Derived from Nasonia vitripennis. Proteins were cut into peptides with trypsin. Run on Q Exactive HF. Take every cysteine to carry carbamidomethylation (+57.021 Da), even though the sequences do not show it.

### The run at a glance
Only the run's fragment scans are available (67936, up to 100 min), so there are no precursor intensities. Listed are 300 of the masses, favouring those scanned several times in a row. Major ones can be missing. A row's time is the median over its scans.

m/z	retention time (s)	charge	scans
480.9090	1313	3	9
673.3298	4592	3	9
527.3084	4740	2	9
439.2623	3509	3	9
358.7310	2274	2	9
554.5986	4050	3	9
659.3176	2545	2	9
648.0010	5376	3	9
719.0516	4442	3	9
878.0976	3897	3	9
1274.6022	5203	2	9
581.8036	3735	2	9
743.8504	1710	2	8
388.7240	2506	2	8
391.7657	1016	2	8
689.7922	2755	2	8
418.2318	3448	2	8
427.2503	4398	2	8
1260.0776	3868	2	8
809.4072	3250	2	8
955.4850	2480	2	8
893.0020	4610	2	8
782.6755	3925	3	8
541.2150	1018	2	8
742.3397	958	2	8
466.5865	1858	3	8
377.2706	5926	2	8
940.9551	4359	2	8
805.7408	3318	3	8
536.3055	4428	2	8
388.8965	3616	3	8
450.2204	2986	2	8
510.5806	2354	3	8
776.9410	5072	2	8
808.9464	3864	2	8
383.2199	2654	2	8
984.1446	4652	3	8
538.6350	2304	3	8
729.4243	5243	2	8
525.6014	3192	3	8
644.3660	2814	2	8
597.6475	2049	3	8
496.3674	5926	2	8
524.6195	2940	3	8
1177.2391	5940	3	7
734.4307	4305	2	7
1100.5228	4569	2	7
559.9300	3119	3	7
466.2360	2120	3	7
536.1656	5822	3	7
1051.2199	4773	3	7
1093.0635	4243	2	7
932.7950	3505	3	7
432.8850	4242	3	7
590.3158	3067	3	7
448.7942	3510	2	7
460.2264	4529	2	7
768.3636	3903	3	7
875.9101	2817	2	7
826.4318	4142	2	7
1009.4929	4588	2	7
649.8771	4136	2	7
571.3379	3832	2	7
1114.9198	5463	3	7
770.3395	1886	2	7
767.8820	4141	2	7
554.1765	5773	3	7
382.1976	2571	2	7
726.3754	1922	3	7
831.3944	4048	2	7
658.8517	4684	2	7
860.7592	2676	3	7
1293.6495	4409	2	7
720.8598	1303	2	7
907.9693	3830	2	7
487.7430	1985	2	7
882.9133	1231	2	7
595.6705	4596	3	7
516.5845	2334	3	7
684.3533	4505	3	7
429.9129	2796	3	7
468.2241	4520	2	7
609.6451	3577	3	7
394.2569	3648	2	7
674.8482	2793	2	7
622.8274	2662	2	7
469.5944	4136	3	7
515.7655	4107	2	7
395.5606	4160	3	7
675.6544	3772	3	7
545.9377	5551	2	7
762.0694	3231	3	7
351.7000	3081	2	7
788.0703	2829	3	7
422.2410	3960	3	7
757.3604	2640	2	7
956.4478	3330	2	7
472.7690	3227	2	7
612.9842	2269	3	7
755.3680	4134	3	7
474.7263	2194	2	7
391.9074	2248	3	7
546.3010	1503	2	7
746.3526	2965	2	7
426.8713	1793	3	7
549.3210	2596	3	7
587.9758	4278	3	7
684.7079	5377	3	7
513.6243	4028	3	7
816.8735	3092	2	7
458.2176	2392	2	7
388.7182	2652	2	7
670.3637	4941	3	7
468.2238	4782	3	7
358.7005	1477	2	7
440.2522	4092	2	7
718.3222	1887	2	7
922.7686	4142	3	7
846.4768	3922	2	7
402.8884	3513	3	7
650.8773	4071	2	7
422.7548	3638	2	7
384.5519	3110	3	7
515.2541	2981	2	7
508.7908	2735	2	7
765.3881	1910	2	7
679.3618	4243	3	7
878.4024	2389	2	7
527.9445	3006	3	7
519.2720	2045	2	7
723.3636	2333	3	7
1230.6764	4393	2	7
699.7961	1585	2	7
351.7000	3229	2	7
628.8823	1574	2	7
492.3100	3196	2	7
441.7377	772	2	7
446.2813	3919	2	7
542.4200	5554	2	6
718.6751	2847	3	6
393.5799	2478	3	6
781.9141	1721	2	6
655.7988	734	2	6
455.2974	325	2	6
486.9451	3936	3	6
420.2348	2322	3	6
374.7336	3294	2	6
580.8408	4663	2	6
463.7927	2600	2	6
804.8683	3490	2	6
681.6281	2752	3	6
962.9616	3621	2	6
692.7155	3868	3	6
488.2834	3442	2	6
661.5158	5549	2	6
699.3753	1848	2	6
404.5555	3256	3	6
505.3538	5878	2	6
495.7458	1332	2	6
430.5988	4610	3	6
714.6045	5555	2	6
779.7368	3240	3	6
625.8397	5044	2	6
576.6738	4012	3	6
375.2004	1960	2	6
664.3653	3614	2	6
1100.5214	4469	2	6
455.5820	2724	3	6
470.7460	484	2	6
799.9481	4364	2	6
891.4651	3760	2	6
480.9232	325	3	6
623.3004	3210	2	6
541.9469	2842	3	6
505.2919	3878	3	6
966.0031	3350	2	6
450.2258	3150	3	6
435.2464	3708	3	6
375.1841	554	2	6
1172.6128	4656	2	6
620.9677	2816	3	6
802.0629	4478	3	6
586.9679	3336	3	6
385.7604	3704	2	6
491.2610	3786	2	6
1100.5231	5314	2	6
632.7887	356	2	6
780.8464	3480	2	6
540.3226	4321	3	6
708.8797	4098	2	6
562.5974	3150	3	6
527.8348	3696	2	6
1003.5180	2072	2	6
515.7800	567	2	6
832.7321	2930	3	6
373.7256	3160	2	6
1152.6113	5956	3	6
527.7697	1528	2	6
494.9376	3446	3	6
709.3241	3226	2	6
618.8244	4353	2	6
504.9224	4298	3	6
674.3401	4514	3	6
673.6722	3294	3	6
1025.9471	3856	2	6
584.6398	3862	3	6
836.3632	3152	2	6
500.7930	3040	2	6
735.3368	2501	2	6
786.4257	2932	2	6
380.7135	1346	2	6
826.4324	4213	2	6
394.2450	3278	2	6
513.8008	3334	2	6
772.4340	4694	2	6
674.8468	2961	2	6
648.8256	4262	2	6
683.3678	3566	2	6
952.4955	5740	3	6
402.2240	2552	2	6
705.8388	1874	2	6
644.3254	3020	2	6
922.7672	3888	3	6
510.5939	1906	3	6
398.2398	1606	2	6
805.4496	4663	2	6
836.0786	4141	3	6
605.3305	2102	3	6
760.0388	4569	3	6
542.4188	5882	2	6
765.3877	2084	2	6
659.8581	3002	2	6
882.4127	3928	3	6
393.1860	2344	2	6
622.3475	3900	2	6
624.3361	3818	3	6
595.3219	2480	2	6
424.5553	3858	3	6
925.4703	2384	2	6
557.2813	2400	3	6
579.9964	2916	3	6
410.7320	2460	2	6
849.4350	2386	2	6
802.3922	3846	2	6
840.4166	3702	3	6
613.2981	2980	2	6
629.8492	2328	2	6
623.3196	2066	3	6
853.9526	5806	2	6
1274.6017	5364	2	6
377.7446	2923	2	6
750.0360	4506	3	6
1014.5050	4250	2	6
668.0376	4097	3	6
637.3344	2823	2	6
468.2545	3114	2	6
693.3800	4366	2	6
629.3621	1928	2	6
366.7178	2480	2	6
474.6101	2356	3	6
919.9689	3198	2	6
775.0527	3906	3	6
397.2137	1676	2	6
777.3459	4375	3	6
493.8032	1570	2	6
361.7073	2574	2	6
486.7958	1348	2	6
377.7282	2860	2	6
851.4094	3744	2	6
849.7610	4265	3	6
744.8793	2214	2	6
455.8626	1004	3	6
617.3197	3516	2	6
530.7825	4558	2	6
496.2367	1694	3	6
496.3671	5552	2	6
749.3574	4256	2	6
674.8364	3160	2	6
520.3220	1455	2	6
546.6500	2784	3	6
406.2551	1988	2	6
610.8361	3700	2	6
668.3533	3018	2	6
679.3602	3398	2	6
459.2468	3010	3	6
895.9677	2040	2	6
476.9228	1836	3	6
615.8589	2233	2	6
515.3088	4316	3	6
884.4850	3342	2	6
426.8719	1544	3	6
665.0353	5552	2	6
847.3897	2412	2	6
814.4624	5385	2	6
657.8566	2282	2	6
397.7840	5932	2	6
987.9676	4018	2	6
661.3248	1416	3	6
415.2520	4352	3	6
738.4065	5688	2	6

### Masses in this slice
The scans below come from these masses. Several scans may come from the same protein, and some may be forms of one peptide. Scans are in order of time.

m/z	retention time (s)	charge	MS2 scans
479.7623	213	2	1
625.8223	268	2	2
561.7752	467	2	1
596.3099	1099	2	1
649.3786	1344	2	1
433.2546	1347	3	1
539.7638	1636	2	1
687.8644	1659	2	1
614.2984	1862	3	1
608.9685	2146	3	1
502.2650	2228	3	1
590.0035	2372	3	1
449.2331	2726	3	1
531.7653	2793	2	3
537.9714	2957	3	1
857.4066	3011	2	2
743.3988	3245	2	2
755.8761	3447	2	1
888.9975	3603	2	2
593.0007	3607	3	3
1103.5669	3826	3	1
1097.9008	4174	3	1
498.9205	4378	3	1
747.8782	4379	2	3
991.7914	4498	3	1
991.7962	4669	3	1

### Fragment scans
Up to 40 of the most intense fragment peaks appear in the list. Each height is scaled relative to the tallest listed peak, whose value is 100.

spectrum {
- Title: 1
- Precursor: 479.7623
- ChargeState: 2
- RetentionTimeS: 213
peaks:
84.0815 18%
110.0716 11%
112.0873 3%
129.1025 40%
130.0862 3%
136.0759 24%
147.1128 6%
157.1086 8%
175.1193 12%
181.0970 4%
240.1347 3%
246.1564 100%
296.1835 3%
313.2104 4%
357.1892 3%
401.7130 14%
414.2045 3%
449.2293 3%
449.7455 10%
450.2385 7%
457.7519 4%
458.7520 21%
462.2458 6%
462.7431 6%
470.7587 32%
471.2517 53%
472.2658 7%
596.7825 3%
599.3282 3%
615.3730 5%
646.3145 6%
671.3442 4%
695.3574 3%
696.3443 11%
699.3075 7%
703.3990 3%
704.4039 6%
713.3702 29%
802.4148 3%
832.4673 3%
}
Candidate: RRPSTDAR
Confidence: almost certain
Other contenders: nothing close
From: non-specific serine/threonine protein kinase (A0A7M7T6N7)
Fragment assignments:
- 112.0873: Imm-R-NH3
- 157.1086: y1-H2O+
- 175.1193: y1+
- 246.1564: y2+
- 296.1835: b2-NH3+
- 313.2104: b2+
- 357.1892: b6++
- 401.7130: y7++
- 470.7587: precursor-H2O++
- 471.2517: precursor-NH3++
- 646.3145: y6+
- 695.3574: b6-H2O+
- 696.3443: b6-NH3+
- 713.3702: b6+
- 802.4148: y7+

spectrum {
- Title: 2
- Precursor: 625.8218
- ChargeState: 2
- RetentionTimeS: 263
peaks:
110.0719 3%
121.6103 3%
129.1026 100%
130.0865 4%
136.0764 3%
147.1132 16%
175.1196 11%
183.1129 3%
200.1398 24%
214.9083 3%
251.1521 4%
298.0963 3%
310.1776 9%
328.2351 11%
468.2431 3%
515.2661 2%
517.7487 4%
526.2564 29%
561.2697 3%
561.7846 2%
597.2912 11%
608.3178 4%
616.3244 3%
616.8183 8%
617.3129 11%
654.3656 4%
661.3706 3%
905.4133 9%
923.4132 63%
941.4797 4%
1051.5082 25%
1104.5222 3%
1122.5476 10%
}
Candidate: KAKPNDEGTYK
Confidence: almost certain
Other contenders: nothing close
From: non-specific serine/threonine protein kinase (A0A7M7T6N7)
Fragment assignments:
- 129.1026: y1-H2O+
- 130.0865: y1-NH3+
- 136.0764: Imm-Y
- 147.1132: y1+
- 183.1129: b2-NH3+
- 200.1398: b2+
- 310.1776: y2+
- 328.2351: b3+
- 468.2431: y4+
- 517.7487: y9-NH3++
- 526.2564: y9++
- 561.7846: y10++
- 597.2912: y5+
- 616.8183: precursor-H2O++
- 617.3129: precursor-NH3++
- 654.3656: b6+
- 905.4133: y8-H2O+
- 923.4132: y8+
- 941.4797: b9+
- 1051.5082: y9+
- 1104.5222: b10+
- 1122.5476: y10+

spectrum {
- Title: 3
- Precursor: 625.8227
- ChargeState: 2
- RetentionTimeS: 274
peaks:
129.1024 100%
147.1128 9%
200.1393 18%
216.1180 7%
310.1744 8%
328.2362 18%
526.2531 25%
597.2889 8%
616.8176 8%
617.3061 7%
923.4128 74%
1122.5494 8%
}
Same precursor as scan 2 and at about the same time. Shared peaks include that scan's b2+, b3+, y1+, y2+, y5+, y8+, y9++ and y10+.
Candidate: KAKPNDEGTYK
Confidence: almost certain
Other contenders: nothing close
From: non-specific serine/threonine protein kinase (A0A7M7T6N7)
Fragment assignments:
- 129.1024: y1-H2O+
- 147.1128: y1+
- 200.1393: b2+
- 310.1744: y2+
- 328.2362: b3+
- 526.2531: y9++
- 597.2889: y5+
- 616.8176: precursor-H2O++
- 617.3061: precursor-NH3++
- 923.4128: y8+
- 1122.5494: y10+

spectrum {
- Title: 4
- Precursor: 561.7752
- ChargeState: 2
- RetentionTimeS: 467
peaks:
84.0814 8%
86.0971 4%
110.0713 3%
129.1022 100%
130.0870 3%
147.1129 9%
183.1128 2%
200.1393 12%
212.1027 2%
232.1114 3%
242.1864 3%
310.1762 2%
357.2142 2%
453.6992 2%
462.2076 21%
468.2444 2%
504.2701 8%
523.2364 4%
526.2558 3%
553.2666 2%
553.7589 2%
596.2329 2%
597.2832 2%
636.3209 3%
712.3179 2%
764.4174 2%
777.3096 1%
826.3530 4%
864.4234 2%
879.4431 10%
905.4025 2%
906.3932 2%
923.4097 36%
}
Relative to scan 2, the neutral mass is about 128.09 Da lighter. Shared peaks include that scan's y1+, y2+, y4+, y5+ and y8+. Shifted by that mass, divided by the ion's charge: that scan's b3+ to 200.1393 (b2+ here), y9++ to 462.2076 (y8++ here).
Candidate: AKPNDEGTYK
Confidence: almost certain
Other contenders: nothing close
From: non-specific serine/threonine protein kinase (A0A7M7T6N7)
Fragment assignments:
- 84.0814: Imm-K-NH3
- 129.1022: y1-H2O+
- 130.0870: y1-NH3+
- 147.1129: y1+
- 183.1128: b2-NH3+
- 200.1393: b2+
- 212.1027: int. PN
- 310.1762: y2+
- 453.6992: y8-NH3++
- 462.2076: y8++
- 468.2444: y4+
- 526.2558: b5+
- 553.2666: precursor-NH3++
- 597.2832: y5+
- 712.3179: b7+
- 826.3530: y7+
- 905.4025: y8-H2O+
- 906.3932: y8-NH3+
- 923.4097: y8+
Likely co-fragmented peptide: IKDKISSSDK (2+), giving b2+ 242.1864, b3+ 357.2142, y5+ 523.2364, y6+ 636.3209, y7+ 764.4174, y8+ 879.4431

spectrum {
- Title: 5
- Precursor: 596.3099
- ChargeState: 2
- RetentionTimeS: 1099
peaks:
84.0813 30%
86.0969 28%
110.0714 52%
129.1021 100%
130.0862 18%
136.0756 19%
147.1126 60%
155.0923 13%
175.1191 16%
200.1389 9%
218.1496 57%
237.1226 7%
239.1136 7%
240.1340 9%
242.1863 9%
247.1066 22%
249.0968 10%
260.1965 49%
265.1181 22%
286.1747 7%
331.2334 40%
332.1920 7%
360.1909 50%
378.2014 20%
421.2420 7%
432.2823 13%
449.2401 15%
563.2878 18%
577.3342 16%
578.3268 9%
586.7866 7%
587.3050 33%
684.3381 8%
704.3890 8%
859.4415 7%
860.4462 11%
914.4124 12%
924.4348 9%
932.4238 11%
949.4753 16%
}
Candidate: ETEKETVDLK
Confidence: highly likely
Other contenders: nothing close
From: non-specific serine/threonine protein kinase (A0A7M7T6N7)
Fragment assignments:
- 84.0813: Imm-K-NH3
- 86.0969: Imm-L/I
- 129.1021: y1-H2O+
- 130.0862: y1-NH3+
- 147.1126: y1+
- 242.1863: y2-H2O+
- 260.1965: y2+
- 587.3050: precursor-H2O++
- 704.3890: y6+
- 914.4124: b8-H2O+
- 932.4238: b8+

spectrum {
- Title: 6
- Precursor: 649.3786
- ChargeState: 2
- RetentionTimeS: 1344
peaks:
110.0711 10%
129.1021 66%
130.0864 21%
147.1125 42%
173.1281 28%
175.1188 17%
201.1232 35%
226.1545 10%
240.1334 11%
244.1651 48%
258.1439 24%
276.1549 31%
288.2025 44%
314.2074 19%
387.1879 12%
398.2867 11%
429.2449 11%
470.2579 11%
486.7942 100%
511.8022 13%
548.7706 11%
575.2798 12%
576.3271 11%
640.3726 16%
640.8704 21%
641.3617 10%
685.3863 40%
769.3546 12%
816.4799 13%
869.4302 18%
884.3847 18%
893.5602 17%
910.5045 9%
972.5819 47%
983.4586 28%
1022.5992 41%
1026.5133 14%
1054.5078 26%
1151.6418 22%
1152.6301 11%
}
Candidate: KLRPGEVLEEK
Confidence: highly likely
Other contenders: nothing close
From: non-specific serine/threonine protein kinase (A0A7M7T6N7)
Fragment assignments:
- 129.1021: y1-H2O+
- 130.0864: y1-NH3+
- 147.1125: y1+
- 258.1439: y2-H2O+
- 276.1549: y2+
- 387.1879: y3-H2O+
- 398.2867: b3+
- 511.8022: b9++
- 576.3271: b10++
- 640.3726: precursor-H2O++
- 640.8704: precursor-H2O++ 13C
- 893.5602: b8+
- 1022.5992: b9+
- 1151.6418: b10+
- 1152.6301: y10-NH3+
Likely co-fragmented peptide: SLIVDGHGANEGK (2+), giving b2+ 201.1232, b3+ 314.2074, y6+ 575.2798, y8+ 769.3546, y9+ 884.3847, y10+ 983.4586

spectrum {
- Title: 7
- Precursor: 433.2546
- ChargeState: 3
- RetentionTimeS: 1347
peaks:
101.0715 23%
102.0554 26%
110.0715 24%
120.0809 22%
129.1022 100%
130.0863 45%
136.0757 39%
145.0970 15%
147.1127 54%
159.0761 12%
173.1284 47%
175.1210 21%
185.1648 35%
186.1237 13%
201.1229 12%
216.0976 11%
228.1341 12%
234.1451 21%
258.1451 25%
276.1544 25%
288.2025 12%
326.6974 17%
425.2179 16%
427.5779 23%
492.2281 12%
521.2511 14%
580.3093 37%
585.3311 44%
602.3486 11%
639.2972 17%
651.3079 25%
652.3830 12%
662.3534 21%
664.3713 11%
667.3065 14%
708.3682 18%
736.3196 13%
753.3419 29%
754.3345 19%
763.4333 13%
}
Candidate: KLRPGEVLEEK
Confidence: highly likely
Other contenders: nothing close
From: non-specific serine/threonine protein kinase (A0A7M7T6N7)
Fragment assignments:
- 102.0554: Imm-E
- 129.1022: y1-H2O+
- 130.0863: y1-NH3+
- 147.1127: y1+
- 258.1451: y2-H2O+
- 276.1544: y2+
- 427.5779: precursor-NH3+++
- 585.3311: y10++
- 664.3713: b6-NH3+
- 763.4333: b7-NH3+

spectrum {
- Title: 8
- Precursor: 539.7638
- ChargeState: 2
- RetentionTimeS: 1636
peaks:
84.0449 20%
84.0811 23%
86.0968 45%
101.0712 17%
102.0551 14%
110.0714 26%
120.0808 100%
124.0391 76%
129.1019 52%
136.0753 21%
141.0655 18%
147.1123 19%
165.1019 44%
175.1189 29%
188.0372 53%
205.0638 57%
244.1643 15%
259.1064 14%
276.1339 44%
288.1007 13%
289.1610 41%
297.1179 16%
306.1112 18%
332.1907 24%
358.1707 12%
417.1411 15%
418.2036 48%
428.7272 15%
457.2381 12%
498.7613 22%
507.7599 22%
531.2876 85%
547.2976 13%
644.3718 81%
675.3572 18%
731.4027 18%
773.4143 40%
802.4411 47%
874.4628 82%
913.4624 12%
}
Candidate: GM[+15.9949]TEIIEGGR
Confidence: almost certain
Other contenders: nothing close
From: non-specific serine/threonine protein kinase (A0A7M7T6N7)
Fragment assignments:
- 84.0449: Imm-E-H2O
- 86.0968: Imm-L/I
- 102.0551: Imm-E
- 141.0655: b2-CH4SO+
- 175.1189: y1+
- 205.0638: b2+
- 288.1007: b3-H2O+
- 289.1610: y3+
- 306.1112: b3+
- 417.1411: b4-H2O+
- 418.2036: y4+
- 428.7272: y8-H2O++
- 507.7599: precursor-CH4SO++
- 531.2876: y5+
- 644.3718: y6+
- 773.4143: y7+
- 874.4628: y8+

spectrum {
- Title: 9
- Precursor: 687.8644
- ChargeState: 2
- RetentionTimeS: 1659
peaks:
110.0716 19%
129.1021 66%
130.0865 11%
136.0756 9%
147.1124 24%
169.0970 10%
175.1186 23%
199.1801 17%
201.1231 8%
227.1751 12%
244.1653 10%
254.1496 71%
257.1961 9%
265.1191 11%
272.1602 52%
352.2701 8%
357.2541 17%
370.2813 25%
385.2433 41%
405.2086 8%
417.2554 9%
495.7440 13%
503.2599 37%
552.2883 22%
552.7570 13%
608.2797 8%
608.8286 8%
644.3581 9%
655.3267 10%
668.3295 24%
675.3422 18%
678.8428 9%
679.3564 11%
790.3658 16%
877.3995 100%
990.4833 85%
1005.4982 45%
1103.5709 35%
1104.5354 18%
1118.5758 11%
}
Candidate: ASIIISDEENRK
Confidence: almost certain
Other contenders: nothing close
From: non-specific serine/threonine protein kinase (A0A7M7T6N7)
Fragment assignments:
- 129.1021: y1-H2O+
- 130.0865: y1-NH3+
- 147.1124: y1+
- 199.1801: int. II-CO
- 201.1231: int. SI
- 227.1751: int. II
- 244.1653: a3+
- 254.1496: b3-H2O+
- 272.1602: b3+
- 385.2433: b4+
- 417.2554: y3+
- 495.7440: y8++
- 552.2883: y9++
- 608.8286: y10++
- 675.3422: y5+
- 679.3564: precursor-NH3++
- 790.3658: y6+
- 877.3995: y7+
- 990.4833: y8+
- 1103.5709: y9+

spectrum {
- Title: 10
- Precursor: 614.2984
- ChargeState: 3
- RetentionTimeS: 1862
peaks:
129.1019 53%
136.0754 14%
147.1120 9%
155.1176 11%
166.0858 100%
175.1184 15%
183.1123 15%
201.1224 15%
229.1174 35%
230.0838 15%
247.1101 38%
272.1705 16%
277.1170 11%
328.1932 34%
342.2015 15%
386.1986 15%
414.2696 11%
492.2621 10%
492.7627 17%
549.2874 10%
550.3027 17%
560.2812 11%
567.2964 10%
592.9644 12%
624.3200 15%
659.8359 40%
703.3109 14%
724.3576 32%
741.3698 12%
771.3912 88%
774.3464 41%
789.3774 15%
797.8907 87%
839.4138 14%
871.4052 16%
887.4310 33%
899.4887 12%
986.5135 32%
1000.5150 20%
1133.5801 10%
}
Candidate: VM[+15.9949]FEANFSKPNCKPR
Confidence: almost certain
Other contenders: nothing close
From: non-specific serine/threonine protein kinase (A0A7M7T6N7)
Fragment assignments:
- 175.1184: y1+
- 183.1123: b2-CH4SO+
- 247.1101: b2+
- 272.1705: y2+
- 277.1170: int. FE
- 386.1986: y6++
- 567.2964: y9++
- 592.9644: precursor-CH4SO+++
- 624.3200: y10++
- 659.8359: y11++
- 724.3576: y12++
- 771.3912: y6+
- 789.3774: y13-NH3++
- 797.8907: y13++
- 839.4138: y14-CH4SO++
- 871.4052: y14++
- 899.4887: y7+
- 986.5135: y8+
- 1133.5801: y9+
Likely co-fragmented peptide: VEIIANDQGNR (2+), giving b2+ 229.1174, b3+ 342.2015, y6+ 703.3109, y7+ 774.3464, y8+ 887.4310, y9+ 1000.5150

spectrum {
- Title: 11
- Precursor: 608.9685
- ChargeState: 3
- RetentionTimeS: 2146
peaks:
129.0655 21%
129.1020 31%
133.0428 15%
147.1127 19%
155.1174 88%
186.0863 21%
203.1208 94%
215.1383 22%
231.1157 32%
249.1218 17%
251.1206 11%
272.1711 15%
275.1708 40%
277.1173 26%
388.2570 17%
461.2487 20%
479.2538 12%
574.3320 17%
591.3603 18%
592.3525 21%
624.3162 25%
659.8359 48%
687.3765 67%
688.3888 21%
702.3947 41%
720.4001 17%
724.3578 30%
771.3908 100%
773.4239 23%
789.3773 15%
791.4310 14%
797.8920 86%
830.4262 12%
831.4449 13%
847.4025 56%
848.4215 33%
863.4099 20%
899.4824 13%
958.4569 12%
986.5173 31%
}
Against scan 10, this peptide measures about 15.99 Da lighter. Recurring here: scan 10's y2+, y6+, y7+, y8+, y10++, y11++, y12++ and y13++. Moved by the same mass, divided by the ion's charge: that scan's b2+ to 231.1157, y14++ to 863.4099.
Candidate: VMFEANFSKPNCKPR
Confidence: almost certain
Other contenders: nothing close
From: non-specific serine/threonine protein kinase (A0A7M7T6N7)
Fragment assignments:
- 133.0428: Imm-C(cam)
- 186.0863: int. AN
- 203.1208: a2+
- 231.1157: b2+
- 249.1218: int. FE-CO
- 272.1711: y2+
- 277.1173: int. FE
- 624.3162: y10++
- 659.8359: y11++
- 724.3578: y12++
- 771.3908: y6+
- 789.3773: y13-NH3++
- 797.8920: y13++
- 863.4099: y14++
- 899.4824: y7+
- 986.5173: y8+
Likely co-fragmented peptide: EIVHLQAGQCGNQIGAK (3+), giving y1+ 147.1127, y3+ 275.1708, y4+ 388.2570, y7+ 687.3765, b6+ 720.4001, y8+ 847.4025

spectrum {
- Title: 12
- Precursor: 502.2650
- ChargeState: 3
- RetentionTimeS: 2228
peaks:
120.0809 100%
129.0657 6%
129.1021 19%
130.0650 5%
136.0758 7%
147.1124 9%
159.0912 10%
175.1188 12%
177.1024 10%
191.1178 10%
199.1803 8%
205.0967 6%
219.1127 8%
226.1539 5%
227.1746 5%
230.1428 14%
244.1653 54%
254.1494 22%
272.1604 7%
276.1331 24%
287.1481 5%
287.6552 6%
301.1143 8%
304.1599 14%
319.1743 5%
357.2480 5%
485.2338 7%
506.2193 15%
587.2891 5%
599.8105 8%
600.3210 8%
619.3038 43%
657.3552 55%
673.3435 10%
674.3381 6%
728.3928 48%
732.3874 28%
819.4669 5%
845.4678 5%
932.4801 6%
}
Candidate: FRPGELLDDQRR via the M+3 peak
Confidence: about even
Other contenders: nothing close
From: non-specific serine/threonine protein kinase (A0A7M7T6N7), if the peptide is right
Fragment assignments:
- 120.0809: Imm-F
- 175.1188: y1+
- 230.1428: y3++
- 287.1481: b2-NH3+
- 287.6552: y4++
- 587.2891: b5+
- 599.8105: y10++

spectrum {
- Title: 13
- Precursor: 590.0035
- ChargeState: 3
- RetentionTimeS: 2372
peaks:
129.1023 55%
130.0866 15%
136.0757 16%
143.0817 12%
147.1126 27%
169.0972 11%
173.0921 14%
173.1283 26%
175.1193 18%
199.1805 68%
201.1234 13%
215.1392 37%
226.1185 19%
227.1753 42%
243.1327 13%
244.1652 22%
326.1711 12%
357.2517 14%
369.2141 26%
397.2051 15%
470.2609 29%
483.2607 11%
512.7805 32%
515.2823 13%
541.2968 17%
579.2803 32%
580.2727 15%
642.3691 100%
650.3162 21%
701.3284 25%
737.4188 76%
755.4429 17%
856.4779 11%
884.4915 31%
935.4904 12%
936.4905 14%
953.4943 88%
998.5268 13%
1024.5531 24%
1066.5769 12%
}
Candidate: RLSVADIENKPSTPLK
Confidence: highly likely
Other contenders: nothing close
From: non-specific serine/threonine protein kinase (A0A7M7T6N7)
Fragment assignments:
- 129.1023: y1-H2O+
- 130.0866: y1-NH3+
- 147.1126: y1+
- 357.2517: y3+
- 369.2141: b7-H2O++
- 642.3691: b6+
- 737.4188: b7-H2O+
- 755.4429: b7+
- 884.4915: b8+
- 998.5268: b9+
Likely co-fragmented peptide: ILSEPVAPEPK (2+), giving b2+ 227.1753, y2+ 244.1652, y4+ 470.2609, y5+ 541.2968, y9+ 953.4943, y10+ 1066.5769

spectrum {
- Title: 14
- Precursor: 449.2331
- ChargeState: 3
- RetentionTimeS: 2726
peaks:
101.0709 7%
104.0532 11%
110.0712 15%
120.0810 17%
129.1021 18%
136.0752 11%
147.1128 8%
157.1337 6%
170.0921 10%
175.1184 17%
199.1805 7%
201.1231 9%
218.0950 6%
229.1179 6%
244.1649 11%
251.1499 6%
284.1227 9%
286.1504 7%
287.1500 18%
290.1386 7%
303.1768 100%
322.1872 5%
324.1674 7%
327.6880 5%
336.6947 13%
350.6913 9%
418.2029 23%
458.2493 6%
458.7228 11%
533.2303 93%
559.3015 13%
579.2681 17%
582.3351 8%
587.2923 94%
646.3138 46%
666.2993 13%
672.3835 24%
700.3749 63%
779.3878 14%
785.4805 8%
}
Candidate: FRPGELLDDQR
Confidence: almost certain
Other contenders: nothing close
From: non-specific serine/threonine protein kinase (A0A7M7T6N7)
Fragment assignments:
- 101.0709: Imm-Q
- 120.0810: Imm-F
- 175.1184: y1+
- 201.1231: int. LD-CO
- 229.1179: int. LD
- 284.1227: int. PGE
- 286.1504: y2-NH3+
- 287.1500: b2-NH3+
- 303.1768: y2+
- 350.6913: b6++
- 418.2029: y3+
- 458.2493: b4+
- 533.2303: y4+
- 587.2923: b5+
- 646.3138: y5+
- 672.3835: a6+
- 700.3749: b6+

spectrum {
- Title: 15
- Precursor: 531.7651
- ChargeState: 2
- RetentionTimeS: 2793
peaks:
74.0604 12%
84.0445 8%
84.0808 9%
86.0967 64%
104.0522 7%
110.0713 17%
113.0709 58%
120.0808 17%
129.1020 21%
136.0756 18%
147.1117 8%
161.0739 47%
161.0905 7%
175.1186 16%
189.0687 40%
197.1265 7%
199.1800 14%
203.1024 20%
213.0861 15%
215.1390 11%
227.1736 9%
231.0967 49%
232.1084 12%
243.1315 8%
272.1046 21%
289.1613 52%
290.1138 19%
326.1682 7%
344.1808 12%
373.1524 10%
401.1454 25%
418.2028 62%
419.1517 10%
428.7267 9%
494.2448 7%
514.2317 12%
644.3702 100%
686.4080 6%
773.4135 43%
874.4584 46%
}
Against scan 8, the neutral mass is about 16.00 Da lighter. Shared peaks include scan 8's y1+, y3+, y4+, y6+, y7+ and y8+. Moved by the same mass: that scan's b2+ to 189.0687, b3+ to 290.1138.
Candidate: GMTEIIEGGR
Confidence: almost certain
Other contenders: nothing close
From: non-specific serine/threonine protein kinase (A0A7M7T6N7)
Fragment assignments:
- 74.0604: Imm-T
- 84.0445: Imm-E-H2O
- 86.0967: Imm-L/I
- 104.0522: Imm-M
- 161.0739: a2+
- 175.1186: y1+
- 189.0687: b2+
- 199.1800: int. II-CO
- 203.1024: int. TE-CO
- 213.0861: int. TE-H2O
- 215.1390: int. EI-CO
- 227.1736: int. II
- 231.0967: int. TE
- 243.1315: int. EI
- 272.1046: b3-H2O+
- 289.1613: y3+
- 290.1138: b3+
- 326.1682: int. TEI-H2O
- 344.1808: int. TEI
- 401.1454: b4-H2O+
- 418.2028: y4+
- 428.7267: y8-H2O++
- 494.2448: y9-H2O++
- 514.2317: b5-H2O+
- 644.3702: y6+
- 773.4135: y7+
- 874.4584: y8+

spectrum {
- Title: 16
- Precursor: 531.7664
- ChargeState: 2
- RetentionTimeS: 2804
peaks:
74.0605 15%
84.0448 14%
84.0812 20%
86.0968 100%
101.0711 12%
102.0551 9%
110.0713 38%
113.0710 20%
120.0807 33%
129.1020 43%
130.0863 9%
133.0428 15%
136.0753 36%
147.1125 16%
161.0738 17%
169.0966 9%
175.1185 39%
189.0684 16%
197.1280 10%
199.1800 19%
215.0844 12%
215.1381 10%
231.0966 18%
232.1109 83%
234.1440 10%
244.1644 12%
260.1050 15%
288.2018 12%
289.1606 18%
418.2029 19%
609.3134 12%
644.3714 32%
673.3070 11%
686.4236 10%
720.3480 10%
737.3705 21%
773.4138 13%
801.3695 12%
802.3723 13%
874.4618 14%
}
The same precursor as scan 15 and at about the same time. Shared peaks include scan 15's b2+, y1+, y3+, y4+, y6+, y7+ and y8+.
Candidate: GMTEIIEGGR
Confidence: almost certain
Other contenders: nothing close
From: non-specific serine/threonine protein kinase (A0A7M7T6N7)
Fragment assignments:
- 74.0605: Imm-T
- 84.0448: Imm-E-H2O
- 86.0968: Imm-L/I
- 102.0551: Imm-E
- 161.0738: a2+
- 175.1185: y1+
- 189.0684: b2+
- 289.1606: y3+
- 418.2029: y4+
- 644.3714: y6+
- 773.4138: y7+
- 874.4618: y8+

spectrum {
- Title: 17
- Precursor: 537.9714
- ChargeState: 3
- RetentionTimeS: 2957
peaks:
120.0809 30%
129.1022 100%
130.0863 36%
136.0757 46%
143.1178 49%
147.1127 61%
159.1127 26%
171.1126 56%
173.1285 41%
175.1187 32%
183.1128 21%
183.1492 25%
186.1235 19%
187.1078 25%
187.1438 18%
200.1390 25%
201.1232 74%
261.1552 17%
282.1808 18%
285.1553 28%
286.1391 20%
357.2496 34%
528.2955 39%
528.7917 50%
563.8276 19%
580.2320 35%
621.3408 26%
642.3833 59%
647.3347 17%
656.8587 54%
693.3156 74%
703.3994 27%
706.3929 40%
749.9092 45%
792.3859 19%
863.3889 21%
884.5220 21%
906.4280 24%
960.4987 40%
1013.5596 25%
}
Candidate: LSVADIENKPSTPLK
Confidence: almost certain
Other contenders: nothing close
From: non-specific serine/threonine protein kinase (A0A7M7T6N7)
Fragment assignments:
- 129.1022: y1-H2O+
- 130.0863: y1-NH3+
- 143.1178: int. VA-CO
- 147.1127: y1+
- 159.1127: int. SV-CO
- 171.1126: int. VA
- 173.1285: a2+
- 183.1128: b2-H2O+
- 187.1078: int. SV
- 201.1232: b2+
- 282.1808: b3-H2O+
- 286.1391: int. VAD
- 357.2496: y3+
- 563.8276: y10++
- 621.3408: y11++
- 642.3833: y6+
- 656.8587: y12++
- 706.3929: y13++
- 749.9092: y14++
- 884.5220: y8+
- 1013.5596: y9+

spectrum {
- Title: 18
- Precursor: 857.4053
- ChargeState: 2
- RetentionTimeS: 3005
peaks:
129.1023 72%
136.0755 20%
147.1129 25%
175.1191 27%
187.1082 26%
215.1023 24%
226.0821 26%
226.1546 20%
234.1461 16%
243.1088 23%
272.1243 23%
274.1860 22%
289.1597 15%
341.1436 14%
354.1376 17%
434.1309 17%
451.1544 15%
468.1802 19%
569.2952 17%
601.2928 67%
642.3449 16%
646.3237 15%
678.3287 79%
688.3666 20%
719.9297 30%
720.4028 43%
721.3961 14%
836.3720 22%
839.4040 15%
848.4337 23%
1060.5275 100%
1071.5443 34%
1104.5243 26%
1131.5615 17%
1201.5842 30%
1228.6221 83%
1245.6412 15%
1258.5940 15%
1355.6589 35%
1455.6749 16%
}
Candidate: DVGSPGPPQIVDM[+15.9949]EEK
Confidence: about even
Other contenders: nothing close
From: non-specific serine/threonine protein kinase (A0A7M7T6N7), if the peptide is right
Fragment assignments:
- 129.1023: y1-H2O+
- 147.1129: y1+
- 187.1082: a2+
- 215.1023: b2+
- 272.1243: b3+
- 341.1436: b4-H2O+
- 569.2952: y10-CH4SO++
- 601.2928: y10++
- 678.3287: y12++
- 1104.5243: y9+
- 1201.5842: y10+
- 1258.5940: y11+
- 1355.6589: y12+

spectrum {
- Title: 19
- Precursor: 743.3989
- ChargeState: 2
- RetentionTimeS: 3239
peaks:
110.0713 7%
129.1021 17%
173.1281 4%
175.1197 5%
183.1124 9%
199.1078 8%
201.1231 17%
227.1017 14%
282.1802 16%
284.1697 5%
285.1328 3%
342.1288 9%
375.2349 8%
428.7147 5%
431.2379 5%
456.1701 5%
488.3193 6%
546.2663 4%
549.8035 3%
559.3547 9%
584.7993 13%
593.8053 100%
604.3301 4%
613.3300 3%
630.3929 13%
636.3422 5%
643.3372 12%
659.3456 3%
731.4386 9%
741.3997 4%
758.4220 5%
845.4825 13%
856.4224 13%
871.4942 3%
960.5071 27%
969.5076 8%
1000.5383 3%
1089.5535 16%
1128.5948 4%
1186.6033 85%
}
Candidate: ISVPEDNTAALTVR
Confidence: almost certain
Other contenders: nothing close
From: non-specific serine/threonine protein kinase (A0A7M7T6N7)
Fragment assignments:
- 173.1281: a2+
- 175.1197: y1+
- 183.1124: b2-H2O+
- 199.1078: int. PE-CO
- 201.1231: b2+
- 227.1017: int. PE
- 282.1802: b3-H2O+
- 342.1288: int. PED
- 375.2349: y3+
- 456.1701: int. PEDN
- 488.3193: y4+
- 559.3547: y5+
- 584.7993: y11-H2O++
- 593.8053: y11++
- 630.3929: y6+
- 643.3372: y12++
- 731.4386: y7+
- 845.4825: y8+
- 960.5071: y9+
- 1089.5535: y10+
- 1186.6033: y11+

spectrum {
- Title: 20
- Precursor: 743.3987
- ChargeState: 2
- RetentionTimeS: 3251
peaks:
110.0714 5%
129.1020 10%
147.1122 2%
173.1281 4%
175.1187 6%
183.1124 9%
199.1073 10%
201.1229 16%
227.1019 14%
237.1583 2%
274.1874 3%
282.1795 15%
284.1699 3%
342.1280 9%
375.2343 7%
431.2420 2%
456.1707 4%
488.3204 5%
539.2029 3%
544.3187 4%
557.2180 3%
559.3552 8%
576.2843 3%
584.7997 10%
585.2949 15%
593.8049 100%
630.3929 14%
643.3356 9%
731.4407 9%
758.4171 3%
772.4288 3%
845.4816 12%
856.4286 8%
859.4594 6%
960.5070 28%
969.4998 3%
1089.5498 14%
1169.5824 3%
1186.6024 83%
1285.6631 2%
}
Same precursor as scan 19 and at about the same time. Shared peaks include scan 19's y6+, y7+, y8+, y9+, y10+, y11+, y11++ and y12++.
Candidate: ISVPEDNTAALTVR
Confidence: almost certain
Other contenders: nothing close
From: non-specific serine/threonine protein kinase (A0A7M7T6N7)
Fragment assignments:
- 173.1281: a2+
- 175.1187: y1+
- 183.1124: b2-H2O+
- 199.1073: int. PE-CO
- 201.1229: b2+
- 227.1019: int. PE
- 274.1874: y2+
- 282.1795: b3-H2O+
- 342.1280: int. PED
- 375.2343: y3+
- 456.1707: int. PEDN
- 488.3204: y4+
- 557.2180: int. PEDNT
- 559.3552: y5+
- 584.7997: y11-H2O++
- 585.2949: y11-NH3++
- 593.8049: y11++
- 630.3929: y6+
- 643.3356: y12++
- 731.4407: y7+
- 845.4816: y8+
- 960.5070: y9+
- 1089.5498: y10+
- 1169.5824: y11-NH3+
- 1186.6024: y11+
- 1285.6631: y12+

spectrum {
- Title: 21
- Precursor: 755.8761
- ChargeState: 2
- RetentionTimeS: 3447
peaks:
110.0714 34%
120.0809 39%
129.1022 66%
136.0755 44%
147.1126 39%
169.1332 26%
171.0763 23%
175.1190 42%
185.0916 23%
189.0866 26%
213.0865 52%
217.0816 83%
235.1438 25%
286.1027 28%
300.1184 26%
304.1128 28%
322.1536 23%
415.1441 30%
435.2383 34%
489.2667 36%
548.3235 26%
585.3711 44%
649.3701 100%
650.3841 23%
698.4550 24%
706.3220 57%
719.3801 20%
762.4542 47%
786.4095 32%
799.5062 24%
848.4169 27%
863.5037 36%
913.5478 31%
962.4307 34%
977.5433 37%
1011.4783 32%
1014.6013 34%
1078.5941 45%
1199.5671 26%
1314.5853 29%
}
Candidate: TDSETNTITLLM[+15.9949]R
Confidence: almost certain
Other contenders: nothing close
From: non-specific serine/threonine protein kinase (A0A7M7T6N7)
Fragment assignments:
- 175.1190: y1+
- 189.0866: a2+
- 217.0816: b2+
- 286.1027: b3-H2O+
- 304.1128: b3+
- 322.1536: y2+
- 415.1441: b4-H2O+
- 435.2383: y3+
- 548.3235: y4+
- 585.3711: y5-CH4SO+
- 649.3701: y5+
- 698.4550: y6-CH4SO+
- 762.4542: y6+
- 799.5062: y7-CH4SO+
- 863.5037: y7+
- 913.5478: y8-CH4SO+
- 977.5433: y8+
- 1078.5941: y9+
Likely co-fragmented peptide: VPDSTYEMVGGLDK (2+), giving y1+ 147.1126, y5+ 489.2667, y7+ 719.3801, y8+ 848.4169, y9+ 1011.4783, y11+ 1199.5671, y12+ 1314.5853

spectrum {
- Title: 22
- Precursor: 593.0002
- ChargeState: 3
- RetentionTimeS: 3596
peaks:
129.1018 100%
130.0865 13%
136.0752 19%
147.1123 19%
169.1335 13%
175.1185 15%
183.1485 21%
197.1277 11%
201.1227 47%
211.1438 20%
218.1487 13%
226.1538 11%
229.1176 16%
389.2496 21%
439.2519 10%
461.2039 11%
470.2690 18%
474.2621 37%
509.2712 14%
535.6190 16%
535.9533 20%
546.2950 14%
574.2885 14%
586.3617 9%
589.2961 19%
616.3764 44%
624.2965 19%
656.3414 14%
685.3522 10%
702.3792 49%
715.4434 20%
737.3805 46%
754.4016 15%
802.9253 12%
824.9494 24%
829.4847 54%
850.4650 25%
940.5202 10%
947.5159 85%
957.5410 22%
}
Candidate: KPESFLKPLIDQYAK
Confidence: almost certain
Other contenders: nothing close
From: non-specific serine/threonine protein kinase (A0A7M7T6N7)
Fragment assignments:
- 129.1018: y1-H2O+
- 130.0865: y1-NH3+
- 136.0752: Imm-Y
- 147.1123: y1+
- 183.1485: int. PL-CO
- 201.1227: y2-NH3+
- 211.1438: int. PL
- 218.1487: y2+
- 226.1538: b2+
- 439.2519: int. PLID
- 461.2039: int. PESF
- 474.2621: y8++
- 509.2712: y4+
- 574.2885: int. PESFL
- 589.2961: b5+
- 624.2965: y5+
- 685.3522: b6-NH3+
- 702.3792: b6+
- 737.3805: y6+
- 824.9494: y14++
- 850.4650: y7+
- 947.5159: y8+
Likely co-fragmented peptide: DLQNVNITLR (2+), giving y1+ 175.1185, b2+ 229.1176, y3+ 389.2496, y5+ 616.3764, y6+ 715.4434, y7+ 829.4847, y8+ 957.5410

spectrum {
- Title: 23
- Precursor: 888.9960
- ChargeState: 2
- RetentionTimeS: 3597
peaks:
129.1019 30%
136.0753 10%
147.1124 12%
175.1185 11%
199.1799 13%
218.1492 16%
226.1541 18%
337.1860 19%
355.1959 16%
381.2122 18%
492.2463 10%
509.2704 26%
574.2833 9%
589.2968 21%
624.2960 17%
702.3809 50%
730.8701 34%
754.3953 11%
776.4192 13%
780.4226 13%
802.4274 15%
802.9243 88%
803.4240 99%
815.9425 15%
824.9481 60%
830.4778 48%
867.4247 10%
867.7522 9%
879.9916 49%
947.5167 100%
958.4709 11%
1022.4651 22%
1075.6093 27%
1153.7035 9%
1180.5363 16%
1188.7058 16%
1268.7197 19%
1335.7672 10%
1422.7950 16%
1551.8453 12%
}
The same neutral mass as scan 22, at another charge and at about the same time. The peaks in common include that scan's b5+, b6+, y1+, y2+, y4+, y5+, y8+ and y14++.
Candidate: KPESFLKPLIDQYAK
Confidence: almost certain
Other contenders: nothing close
From: non-specific serine/threonine protein kinase (A0A7M7T6N7)
Fragment assignments:
- 129.1019: y1-H2O+
- 136.0753: Imm-Y
- 147.1124: y1+
- 218.1492: y2+
- 226.1541: b2+
- 337.1860: b3-H2O+
- 355.1959: b3+
- 381.2122: y3+
- 492.2463: y4-NH3+
- 509.2704: y4+
- 574.2833: int. PESFL
- 589.2968: b5+
- 624.2960: y5+
- 702.3809: b6+
- 776.4192: y13++
- 780.4226: b13++
- 815.9425: b14++
- 824.9481: y14++
- 830.4778: b7+
- 879.9916: precursor-H2O++
- 947.5167: y8+
- 1075.6093: y9+
- 1153.7035: b10+
- 1188.7058: y10+
- 1268.7197: b11+
- 1335.7672: y11+
- 1422.7950: y12+
- 1551.8453: y13+

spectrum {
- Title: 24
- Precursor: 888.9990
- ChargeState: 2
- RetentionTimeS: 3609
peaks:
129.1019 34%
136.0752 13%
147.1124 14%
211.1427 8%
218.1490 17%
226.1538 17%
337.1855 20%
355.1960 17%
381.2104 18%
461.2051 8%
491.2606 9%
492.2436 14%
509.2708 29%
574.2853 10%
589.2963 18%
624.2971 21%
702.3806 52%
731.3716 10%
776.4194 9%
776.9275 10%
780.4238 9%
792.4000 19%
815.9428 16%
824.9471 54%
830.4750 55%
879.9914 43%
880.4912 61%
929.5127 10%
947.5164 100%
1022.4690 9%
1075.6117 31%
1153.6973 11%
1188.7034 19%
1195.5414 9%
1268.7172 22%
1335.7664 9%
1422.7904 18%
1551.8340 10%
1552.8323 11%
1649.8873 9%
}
Same neutral mass as scan 22, at another charge and at about the same time. Recurring here: scan 22's b5+, b6+, y1+, y2+, y4+, y5+, y8+ and y14++.
Candidate: KPESFLKPLIDQYAK
Confidence: almost certain
Other contenders: nothing close
From: non-specific serine/threonine protein kinase (A0A7M7T6N7)
Fragment assignments:
- 129.1019: y1-H2O+
- 136.0752: Imm-Y
- 147.1124: y1+
- 211.1427: int. PL
- 218.1490: y2+
- 226.1538: b2+
- 337.1855: b3-H2O+
- 355.1960: b3+
- 381.2104: y3+
- 461.2051: int. PESF
- 491.2606: y4-H2O+
- 492.2436: y4-NH3+
- 509.2708: y4+
- 574.2853: int. PESFL
- 589.2963: b5+
- 624.2971: y5+
- 702.3806: b6+
- 776.4194: y13++
- 776.9275: y13++ 13C
- 780.4238: b13++
- 815.9428: b14++
- 824.9471: y14++
- 830.4750: b7+
- 879.9914: precursor-H2O++
- 880.4912: precursor-H2O++ 13C
- 929.5127: y8-H2O+
- 947.5164: y8+
- 1075.6117: y9+
- 1153.6973: b10+
- 1188.7034: y10+
- 1268.7172: b11+
- 1335.7664: y11+
- 1422.7904: y12+
- 1551.8340: y13+
- 1552.8323: y13+ 13C

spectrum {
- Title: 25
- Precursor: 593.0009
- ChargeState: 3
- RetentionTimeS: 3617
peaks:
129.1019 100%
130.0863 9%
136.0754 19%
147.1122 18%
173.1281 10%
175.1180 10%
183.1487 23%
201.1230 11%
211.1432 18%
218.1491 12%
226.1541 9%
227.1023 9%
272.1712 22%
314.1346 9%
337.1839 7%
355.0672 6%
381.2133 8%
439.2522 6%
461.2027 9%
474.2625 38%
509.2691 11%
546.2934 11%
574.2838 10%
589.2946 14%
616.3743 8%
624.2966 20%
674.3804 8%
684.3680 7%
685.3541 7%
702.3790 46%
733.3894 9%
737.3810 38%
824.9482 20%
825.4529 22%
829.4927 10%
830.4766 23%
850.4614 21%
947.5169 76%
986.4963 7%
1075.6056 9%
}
The same precursor as scan 22 and at about the same time. The peaks in common include that scan's y2+, y4+, y5+, y6+, y7+, y8+, y8++ and y14++.
Candidate: KPESFLKPLIDQYAK
Confidence: almost certain
Other contenders: nothing close
From: non-specific serine/threonine protein kinase (A0A7M7T6N7)
Fragment assignments:
- 129.1019: y1-H2O+
- 130.0863: y1-NH3+
- 136.0754: Imm-Y
- 147.1122: y1+
- 183.1487: int. PL-CO
- 201.1230: y2-NH3+
- 211.1432: int. PL
- 218.1491: y2+
- 226.1541: b2+
- 227.1023: int. PE
- 314.1346: int. PES
- 337.1839: b3-H2O+
- 381.2133: y3+
- 439.2522: int. PLID
- 461.2027: int. PESF
- 474.2625: y8++
- 509.2691: y4+
- 574.2838: int. PESFL
- 589.2946: b5+
- 624.2966: y5+
- 674.3804: a6+
- 684.3680: b6-H2O+
- 685.3541: b6-NH3+
- 702.3790: b6+
- 737.3810: y6+
- 824.9482: y14++
- 825.4529: y14++ 13C
- 830.4766: b7+
- 850.4614: y7+
- 947.5169: y8+
- 1075.6056: y9+

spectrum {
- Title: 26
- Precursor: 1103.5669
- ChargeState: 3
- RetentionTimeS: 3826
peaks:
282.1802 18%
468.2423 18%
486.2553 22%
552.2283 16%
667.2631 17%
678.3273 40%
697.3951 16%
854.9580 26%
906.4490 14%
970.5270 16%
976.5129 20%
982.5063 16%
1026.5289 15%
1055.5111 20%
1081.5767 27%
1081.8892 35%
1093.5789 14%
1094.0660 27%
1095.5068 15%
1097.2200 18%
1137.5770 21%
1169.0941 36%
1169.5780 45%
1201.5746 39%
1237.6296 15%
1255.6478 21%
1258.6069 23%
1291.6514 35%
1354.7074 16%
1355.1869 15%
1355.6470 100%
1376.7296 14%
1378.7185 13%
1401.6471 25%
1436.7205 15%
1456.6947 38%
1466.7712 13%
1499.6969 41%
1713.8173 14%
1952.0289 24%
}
Candidate: LSVADIENKPSTPLKDVGSPGPPQIVDM[+15.9949]EEK via the M+2 peak
Confidence: highly likely
Other contenders: nothing close
From: non-specific serine/threonine protein kinase (A0A7M7T6N7)
Fragment assignments:
- 282.1802: b3-H2O+
- 468.2423: b5-H2O+
- 486.2553: b5+
- 552.2283: y4+
- 667.2631: y5+
- 678.3273: y12++
- 854.9580: b16++
- 970.5270: b9+
- 976.5129: b19++
- 1026.5289: y19++
- 1093.5789: b22-NH3++
- 1097.2200: precursor-NH3+++
- 1137.5770: b11-NH3+
- 1169.0941: y22++
- 1201.5746: y10+
- 1237.6296: b12-H2O+
- 1255.6478: b12+
- 1258.6069: y11+
- 1291.6514: y12-CH4SO+
- 1355.6470: y12+
- 1499.6969: y14+
- 1713.8173: y16+
- 1952.0289: b19+

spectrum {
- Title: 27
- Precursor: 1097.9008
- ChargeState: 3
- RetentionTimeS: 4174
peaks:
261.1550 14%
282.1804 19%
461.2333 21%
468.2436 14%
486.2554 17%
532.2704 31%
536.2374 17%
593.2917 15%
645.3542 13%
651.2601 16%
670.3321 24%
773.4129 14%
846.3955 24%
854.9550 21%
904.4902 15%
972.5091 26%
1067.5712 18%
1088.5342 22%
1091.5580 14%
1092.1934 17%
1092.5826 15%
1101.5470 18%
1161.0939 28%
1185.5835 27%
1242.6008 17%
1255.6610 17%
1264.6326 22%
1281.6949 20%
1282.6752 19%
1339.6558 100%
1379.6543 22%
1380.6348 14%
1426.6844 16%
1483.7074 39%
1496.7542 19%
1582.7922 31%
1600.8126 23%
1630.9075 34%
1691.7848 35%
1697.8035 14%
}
Candidate: LSVADIENKPSTPLKDVGSPGPPQIVDMEEK via the M+1 peak
Confidence: highly likely
Other contenders: nothing close
From: non-specific serine/threonine protein kinase (A0A7M7T6N7)
Fragment assignments:
- 282.1804: b3-H2O+
- 468.2436: b5-H2O+
- 486.2554: b5+
- 536.2374: y4+
- 593.2917: y10++
- 651.2601: y5+
- 670.3321: y12++
- 846.3955: y7-NH3+
- 854.9550: b16++
- 904.4902: b17++
- 1067.5712: b10+
- 1088.5342: y9+
- 1091.5580: precursor-H2O+++
- 1161.0939: y22++
- 1185.5835: y10+
- 1242.6008: y11+
- 1255.6610: b12+
- 1339.6558: y12+
- 1426.6844: y13+
- 1483.7074: y14+
- 1582.7922: y15+
- 1697.8035: y16+

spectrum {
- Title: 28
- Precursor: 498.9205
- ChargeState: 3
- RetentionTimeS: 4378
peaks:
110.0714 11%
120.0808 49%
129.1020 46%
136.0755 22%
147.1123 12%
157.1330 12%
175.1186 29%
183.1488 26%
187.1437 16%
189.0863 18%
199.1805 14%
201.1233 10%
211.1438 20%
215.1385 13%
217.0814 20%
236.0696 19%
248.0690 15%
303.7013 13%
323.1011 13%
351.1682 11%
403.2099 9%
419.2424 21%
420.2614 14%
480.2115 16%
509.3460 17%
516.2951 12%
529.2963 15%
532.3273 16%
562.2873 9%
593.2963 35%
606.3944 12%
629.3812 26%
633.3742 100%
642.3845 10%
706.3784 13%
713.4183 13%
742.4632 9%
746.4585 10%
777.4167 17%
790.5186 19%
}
Compared with scan 21, the neutral mass is about 16.00 Da lighter. The peaks in common include scan 21's b2+ and y1+. Moved by the same mass: that scan's y3+ to 419.2424, y4+ to 532.3273, y5+ to 633.3742, y6+ to 746.4585.
Candidate: TDSETNTITLLMR
Confidence: almost certain
Other contenders: nothing close
From: non-specific serine/threonine protein kinase (A0A7M7T6N7)
Fragment assignments:
- 175.1186: y1+
- 189.0863: a2+
- 217.0814: b2+
- 419.2424: y3+
- 532.3273: y4+
- 633.3742: y5+
- 746.4585: y6+
Likely co-fragmented peptide: GPIKIPIALLEM[+15.9949]GK (3+), giving y1+ 147.1123, y3+ 351.1682, y4+ 480.2115, b5+ 509.3460, y5+ 593.2963, b6+ 606.3944, y6+ 706.3784, y7+ 777.4167, b8+ 790.5186

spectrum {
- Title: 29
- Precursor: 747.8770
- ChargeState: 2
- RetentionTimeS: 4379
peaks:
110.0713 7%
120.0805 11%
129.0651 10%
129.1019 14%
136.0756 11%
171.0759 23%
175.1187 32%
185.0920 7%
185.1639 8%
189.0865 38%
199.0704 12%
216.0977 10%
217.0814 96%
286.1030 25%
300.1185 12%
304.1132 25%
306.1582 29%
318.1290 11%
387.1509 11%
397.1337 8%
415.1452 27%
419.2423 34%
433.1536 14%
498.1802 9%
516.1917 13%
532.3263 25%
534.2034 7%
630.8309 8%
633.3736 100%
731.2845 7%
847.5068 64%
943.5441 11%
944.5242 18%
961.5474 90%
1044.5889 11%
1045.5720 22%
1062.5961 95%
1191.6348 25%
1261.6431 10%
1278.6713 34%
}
Same neutral mass as scan 28, in a different charge state and at about the same time. Shared peaks include that scan's b2+, y1+, y3+, y4+ and y5+.
Candidate: TDSETNTITLLMR
Confidence: almost certain
Other contenders: nothing close
From: non-specific serine/threonine protein kinase (A0A7M7T6N7)
Fragment assignments:
- 175.1187: y1+
- 189.0865: a2+
- 199.0704: b2-H2O+
- 216.0977: int. TN
- 217.0814: b2+
- 286.1030: b3-H2O+
- 300.1185: int. SET-H2O
- 304.1132: b3+
- 306.1582: y2+
- 318.1290: int. SET
- 415.1452: b4-H2O+
- 419.2423: y3+
- 433.1536: b4+
- 516.1917: b5-H2O+
- 532.3263: y4+
- 534.2034: b5+
- 630.8309: y11-H2O++
- 633.3736: y5+
- 731.2845: b7-H2O+
- 847.5068: y7+
- 943.5441: y8-H2O+
- 944.5242: y8-NH3+
- 961.5474: y8+
- 1044.5889: y9-H2O+
- 1045.5720: y9-NH3+
- 1062.5961: y9+
- 1191.6348: y10+
- 1261.6431: y11-NH3+
- 1278.6713: y11+

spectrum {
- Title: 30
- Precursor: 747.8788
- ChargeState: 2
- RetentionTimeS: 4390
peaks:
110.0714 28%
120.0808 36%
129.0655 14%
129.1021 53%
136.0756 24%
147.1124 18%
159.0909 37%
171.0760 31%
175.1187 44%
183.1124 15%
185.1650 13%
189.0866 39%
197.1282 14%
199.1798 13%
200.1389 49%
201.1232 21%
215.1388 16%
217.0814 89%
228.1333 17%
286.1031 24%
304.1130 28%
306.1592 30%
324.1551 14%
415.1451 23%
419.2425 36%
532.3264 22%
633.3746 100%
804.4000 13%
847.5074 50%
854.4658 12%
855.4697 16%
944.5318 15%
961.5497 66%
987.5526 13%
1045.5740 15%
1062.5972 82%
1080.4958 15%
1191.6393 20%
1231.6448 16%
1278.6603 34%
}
The same neutral mass as scan 28, in a different charge state and at about the same time. Shared peaks include that scan's b2+, y1+, y3+, y4+ and y5+.
Candidate: TDSETNTITLLMR
Confidence: almost certain
Other contenders: nothing close
From: non-specific serine/threonine protein kinase (A0A7M7T6N7)
Fragment assignments:
- 175.1187: y1+
- 189.0866: a2+
- 197.1282: int. TI-H2O
- 215.1388: int. TI
- 217.0814: b2+
- 286.1031: b3-H2O+
- 304.1130: b3+
- 306.1592: y2+
- 415.1451: b4-H2O+
- 419.2425: y3+
- 532.3264: y4+
- 633.3746: y5+
- 847.5074: y7+
- 961.5497: y8+
- 1045.5740: y9-NH3+
- 1062.5972: y9+
- 1191.6393: y10+
- 1278.6603: y11+

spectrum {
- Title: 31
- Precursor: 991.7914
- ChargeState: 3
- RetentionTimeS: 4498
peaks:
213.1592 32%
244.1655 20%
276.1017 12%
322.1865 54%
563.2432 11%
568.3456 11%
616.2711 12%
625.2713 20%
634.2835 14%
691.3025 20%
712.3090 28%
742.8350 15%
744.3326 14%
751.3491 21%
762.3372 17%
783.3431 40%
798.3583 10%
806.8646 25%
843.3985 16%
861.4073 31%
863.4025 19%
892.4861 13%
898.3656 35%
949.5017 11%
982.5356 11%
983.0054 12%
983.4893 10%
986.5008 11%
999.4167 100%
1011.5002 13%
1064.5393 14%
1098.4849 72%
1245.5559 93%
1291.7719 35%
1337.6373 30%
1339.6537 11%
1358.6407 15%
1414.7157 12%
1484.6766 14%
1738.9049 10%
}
Candidate: IVVSNIHGEDSGEM[+15.9949]QLFVTDASGMDFR via the M+3 peak
Confidence: almost certain
Other contenders: nothing close
From: non-specific serine/threonine protein kinase (A0A7M7T6N7)
Fragment assignments:
- 213.1592: b2+
- 276.1017: int. M[+15.9949]Q
- 322.1865: y2+
- 625.2713: y5+
- 712.3090: y6+
- 742.8350: b14++
- 783.3431: y7+
- 798.3583: b15-NH3++
- 806.8646: b15++
- 863.4025: b16++
- 898.3656: y8+
- 949.5017: b9+
- 999.4167: y9+
- 1064.5393: b10+
- 1098.4849: y10+
- 1245.5559: y11+
- 1337.6373: b13+
- 1358.6407: y12+
- 1484.6766: b14+

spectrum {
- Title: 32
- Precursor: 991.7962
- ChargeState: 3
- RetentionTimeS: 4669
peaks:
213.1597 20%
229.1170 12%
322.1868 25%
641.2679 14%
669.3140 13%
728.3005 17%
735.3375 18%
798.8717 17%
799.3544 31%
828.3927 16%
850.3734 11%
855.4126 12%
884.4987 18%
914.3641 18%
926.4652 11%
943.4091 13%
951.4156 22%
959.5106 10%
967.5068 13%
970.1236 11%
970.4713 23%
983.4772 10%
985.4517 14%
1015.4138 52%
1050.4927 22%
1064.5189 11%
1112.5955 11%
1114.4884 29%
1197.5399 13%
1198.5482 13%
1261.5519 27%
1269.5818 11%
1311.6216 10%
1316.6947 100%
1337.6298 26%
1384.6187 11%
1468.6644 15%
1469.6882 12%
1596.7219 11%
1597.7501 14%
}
Candidate: IVVSNIHGEDSGEMQLFVTDASGM[+15.9949]DFR via the M+3 peak
Confidence: almost certain
Other contenders: nothing close
From: non-specific serine/threonine protein kinase (A0A7M7T6N7)
Fragment assignments:
- 213.1597: b2+
- 322.1868: y2+
- 641.2679: y5+
- 669.3140: b13++
- 728.3005: y6+
- 735.3375: y7-CH4SO+
- 798.8717: b15++
- 855.4126: b16++
- 914.3641: y8+
- 951.4156: y9-CH4SO+
- 1015.4138: y9+
- 1064.5189: b10+
- 1114.4884: y10+
- 1261.5519: y11+
- 1337.6298: b13+
- 1468.6644: b14+
- 1596.7219: b15+

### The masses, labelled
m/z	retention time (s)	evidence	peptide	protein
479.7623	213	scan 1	RRPSTDAR	non-specific serine/threonine protein kinase (A0A7M7T6N7)
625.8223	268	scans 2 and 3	KAKPNDEGTYK	non-specific serine/threonine protein kinase (A0A7M7T6N7)
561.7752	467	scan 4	AKPNDEGTYK	non-specific serine/threonine protein kinase (A0A7M7T6N7)
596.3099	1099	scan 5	ETEKETVDLK	non-specific serine/threonine protein kinase (A0A7M7T6N7)
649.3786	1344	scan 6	KLRPGEVLEEK	non-specific serine/threonine protein kinase (A0A7M7T6N7)
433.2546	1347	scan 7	KLRPGEVLEEK	non-specific serine/threonine protein kinase (A0A7M7T6N7)
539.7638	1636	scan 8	GM[+15.9949]TEIIEGGR	non-specific serine/threonine protein kinase (A0A7M7T6N7)
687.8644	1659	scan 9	ASIIISDEENRK	non-specific serine/threonine protein kinase (A0A7M7T6N7)
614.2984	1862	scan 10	VM[+15.9949]FEANFSKPNCKPR	non-specific serine/threonine protein kinase (A0A7M7T6N7)
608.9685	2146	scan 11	VMFEANFSKPNCKPR	non-specific serine/threonine protein kinase (A0A7M7T6N7)
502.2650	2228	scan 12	FRPGELLDDQRR via the M+3 peak (uncertain)	non-specific serine/threonine protein kinase (A0A7M7T6N7), if the peptide is right
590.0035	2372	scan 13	RLSVADIENKPSTPLK	non-specific serine/threonine protein kinase (A0A7M7T6N7)
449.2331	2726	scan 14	FRPGELLDDQR	non-specific serine/threonine protein kinase (A0A7M7T6N7)
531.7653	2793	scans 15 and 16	GMTEIIEGGR	non-specific serine/threonine protein kinase (A0A7M7T6N7)
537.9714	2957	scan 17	LSVADIENKPSTPLK	non-specific serine/threonine protein kinase (A0A7M7T6N7)
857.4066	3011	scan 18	DVGSPGPPQIVDM[+15.9949]EEK (only a guess)	non-specific serine/threonine protein kinase (A0A7M7T6N7), if the peptide is right
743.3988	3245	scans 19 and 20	ISVPEDNTAALTVR	non-specific serine/threonine protein kinase (A0A7M7T6N7)
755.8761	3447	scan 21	TDSETNTITLLM[+15.9949]R	non-specific serine/threonine protein kinase (A0A7M7T6N7)
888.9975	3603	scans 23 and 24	KPESFLKPLIDQYAK	non-specific serine/threonine protein kinase (A0A7M7T6N7)
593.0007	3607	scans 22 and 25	KPESFLKPLIDQYAK	non-specific serine/threonine protein kinase (A0A7M7T6N7)
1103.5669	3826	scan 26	LSVADIENKPSTPLKDVGSPGPPQIVDM[+15.9949]EEK via the M+2 peak	non-specific serine/threonine protein kinase (A0A7M7T6N7)
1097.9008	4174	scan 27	LSVADIENKPSTPLKDVGSPGPPQIVDMEEK via the M+1 peak	non-specific serine/threonine protein kinase (A0A7M7T6N7)
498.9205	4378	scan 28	TDSETNTITLLMR	non-specific serine/threonine protein kinase (A0A7M7T6N7)
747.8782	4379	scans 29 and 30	TDSETNTITLLMR	non-specific serine/threonine protein kinase (A0A7M7T6N7)
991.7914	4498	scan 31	IVVSNIHGEDSGEM[+15.9949]QLFVTDASGMDFR via the M+3 peak	non-specific serine/threonine protein kinase (A0A7M7T6N7)
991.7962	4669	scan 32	IVVSNIHGEDSGEMQLFVTDASGM[+15.9949]DFR via the M+3 peak	non-specific serine/threonine protein kinase (A0A7M7T6N7)

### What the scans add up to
- Scans 1, 2, 3, 4, 5, 6, 7, 8, 9, 10, 11, 13, 14, 15, 16, 17, 19, 20, 21, 22, 23, 24, 25, 26, 27, 28, 29, 30, 31 and 32: 16 peptides of non-specific serine/threonine protein kinase (A0A7M7T6N7). These scans cover residues 1892-1913, 1916-1980, 1994-2003, 2008-2058, 2072-2081, 2096-2110 and 2117-2131 of its 9453 residues. Scans 12 and 18 may belong here too.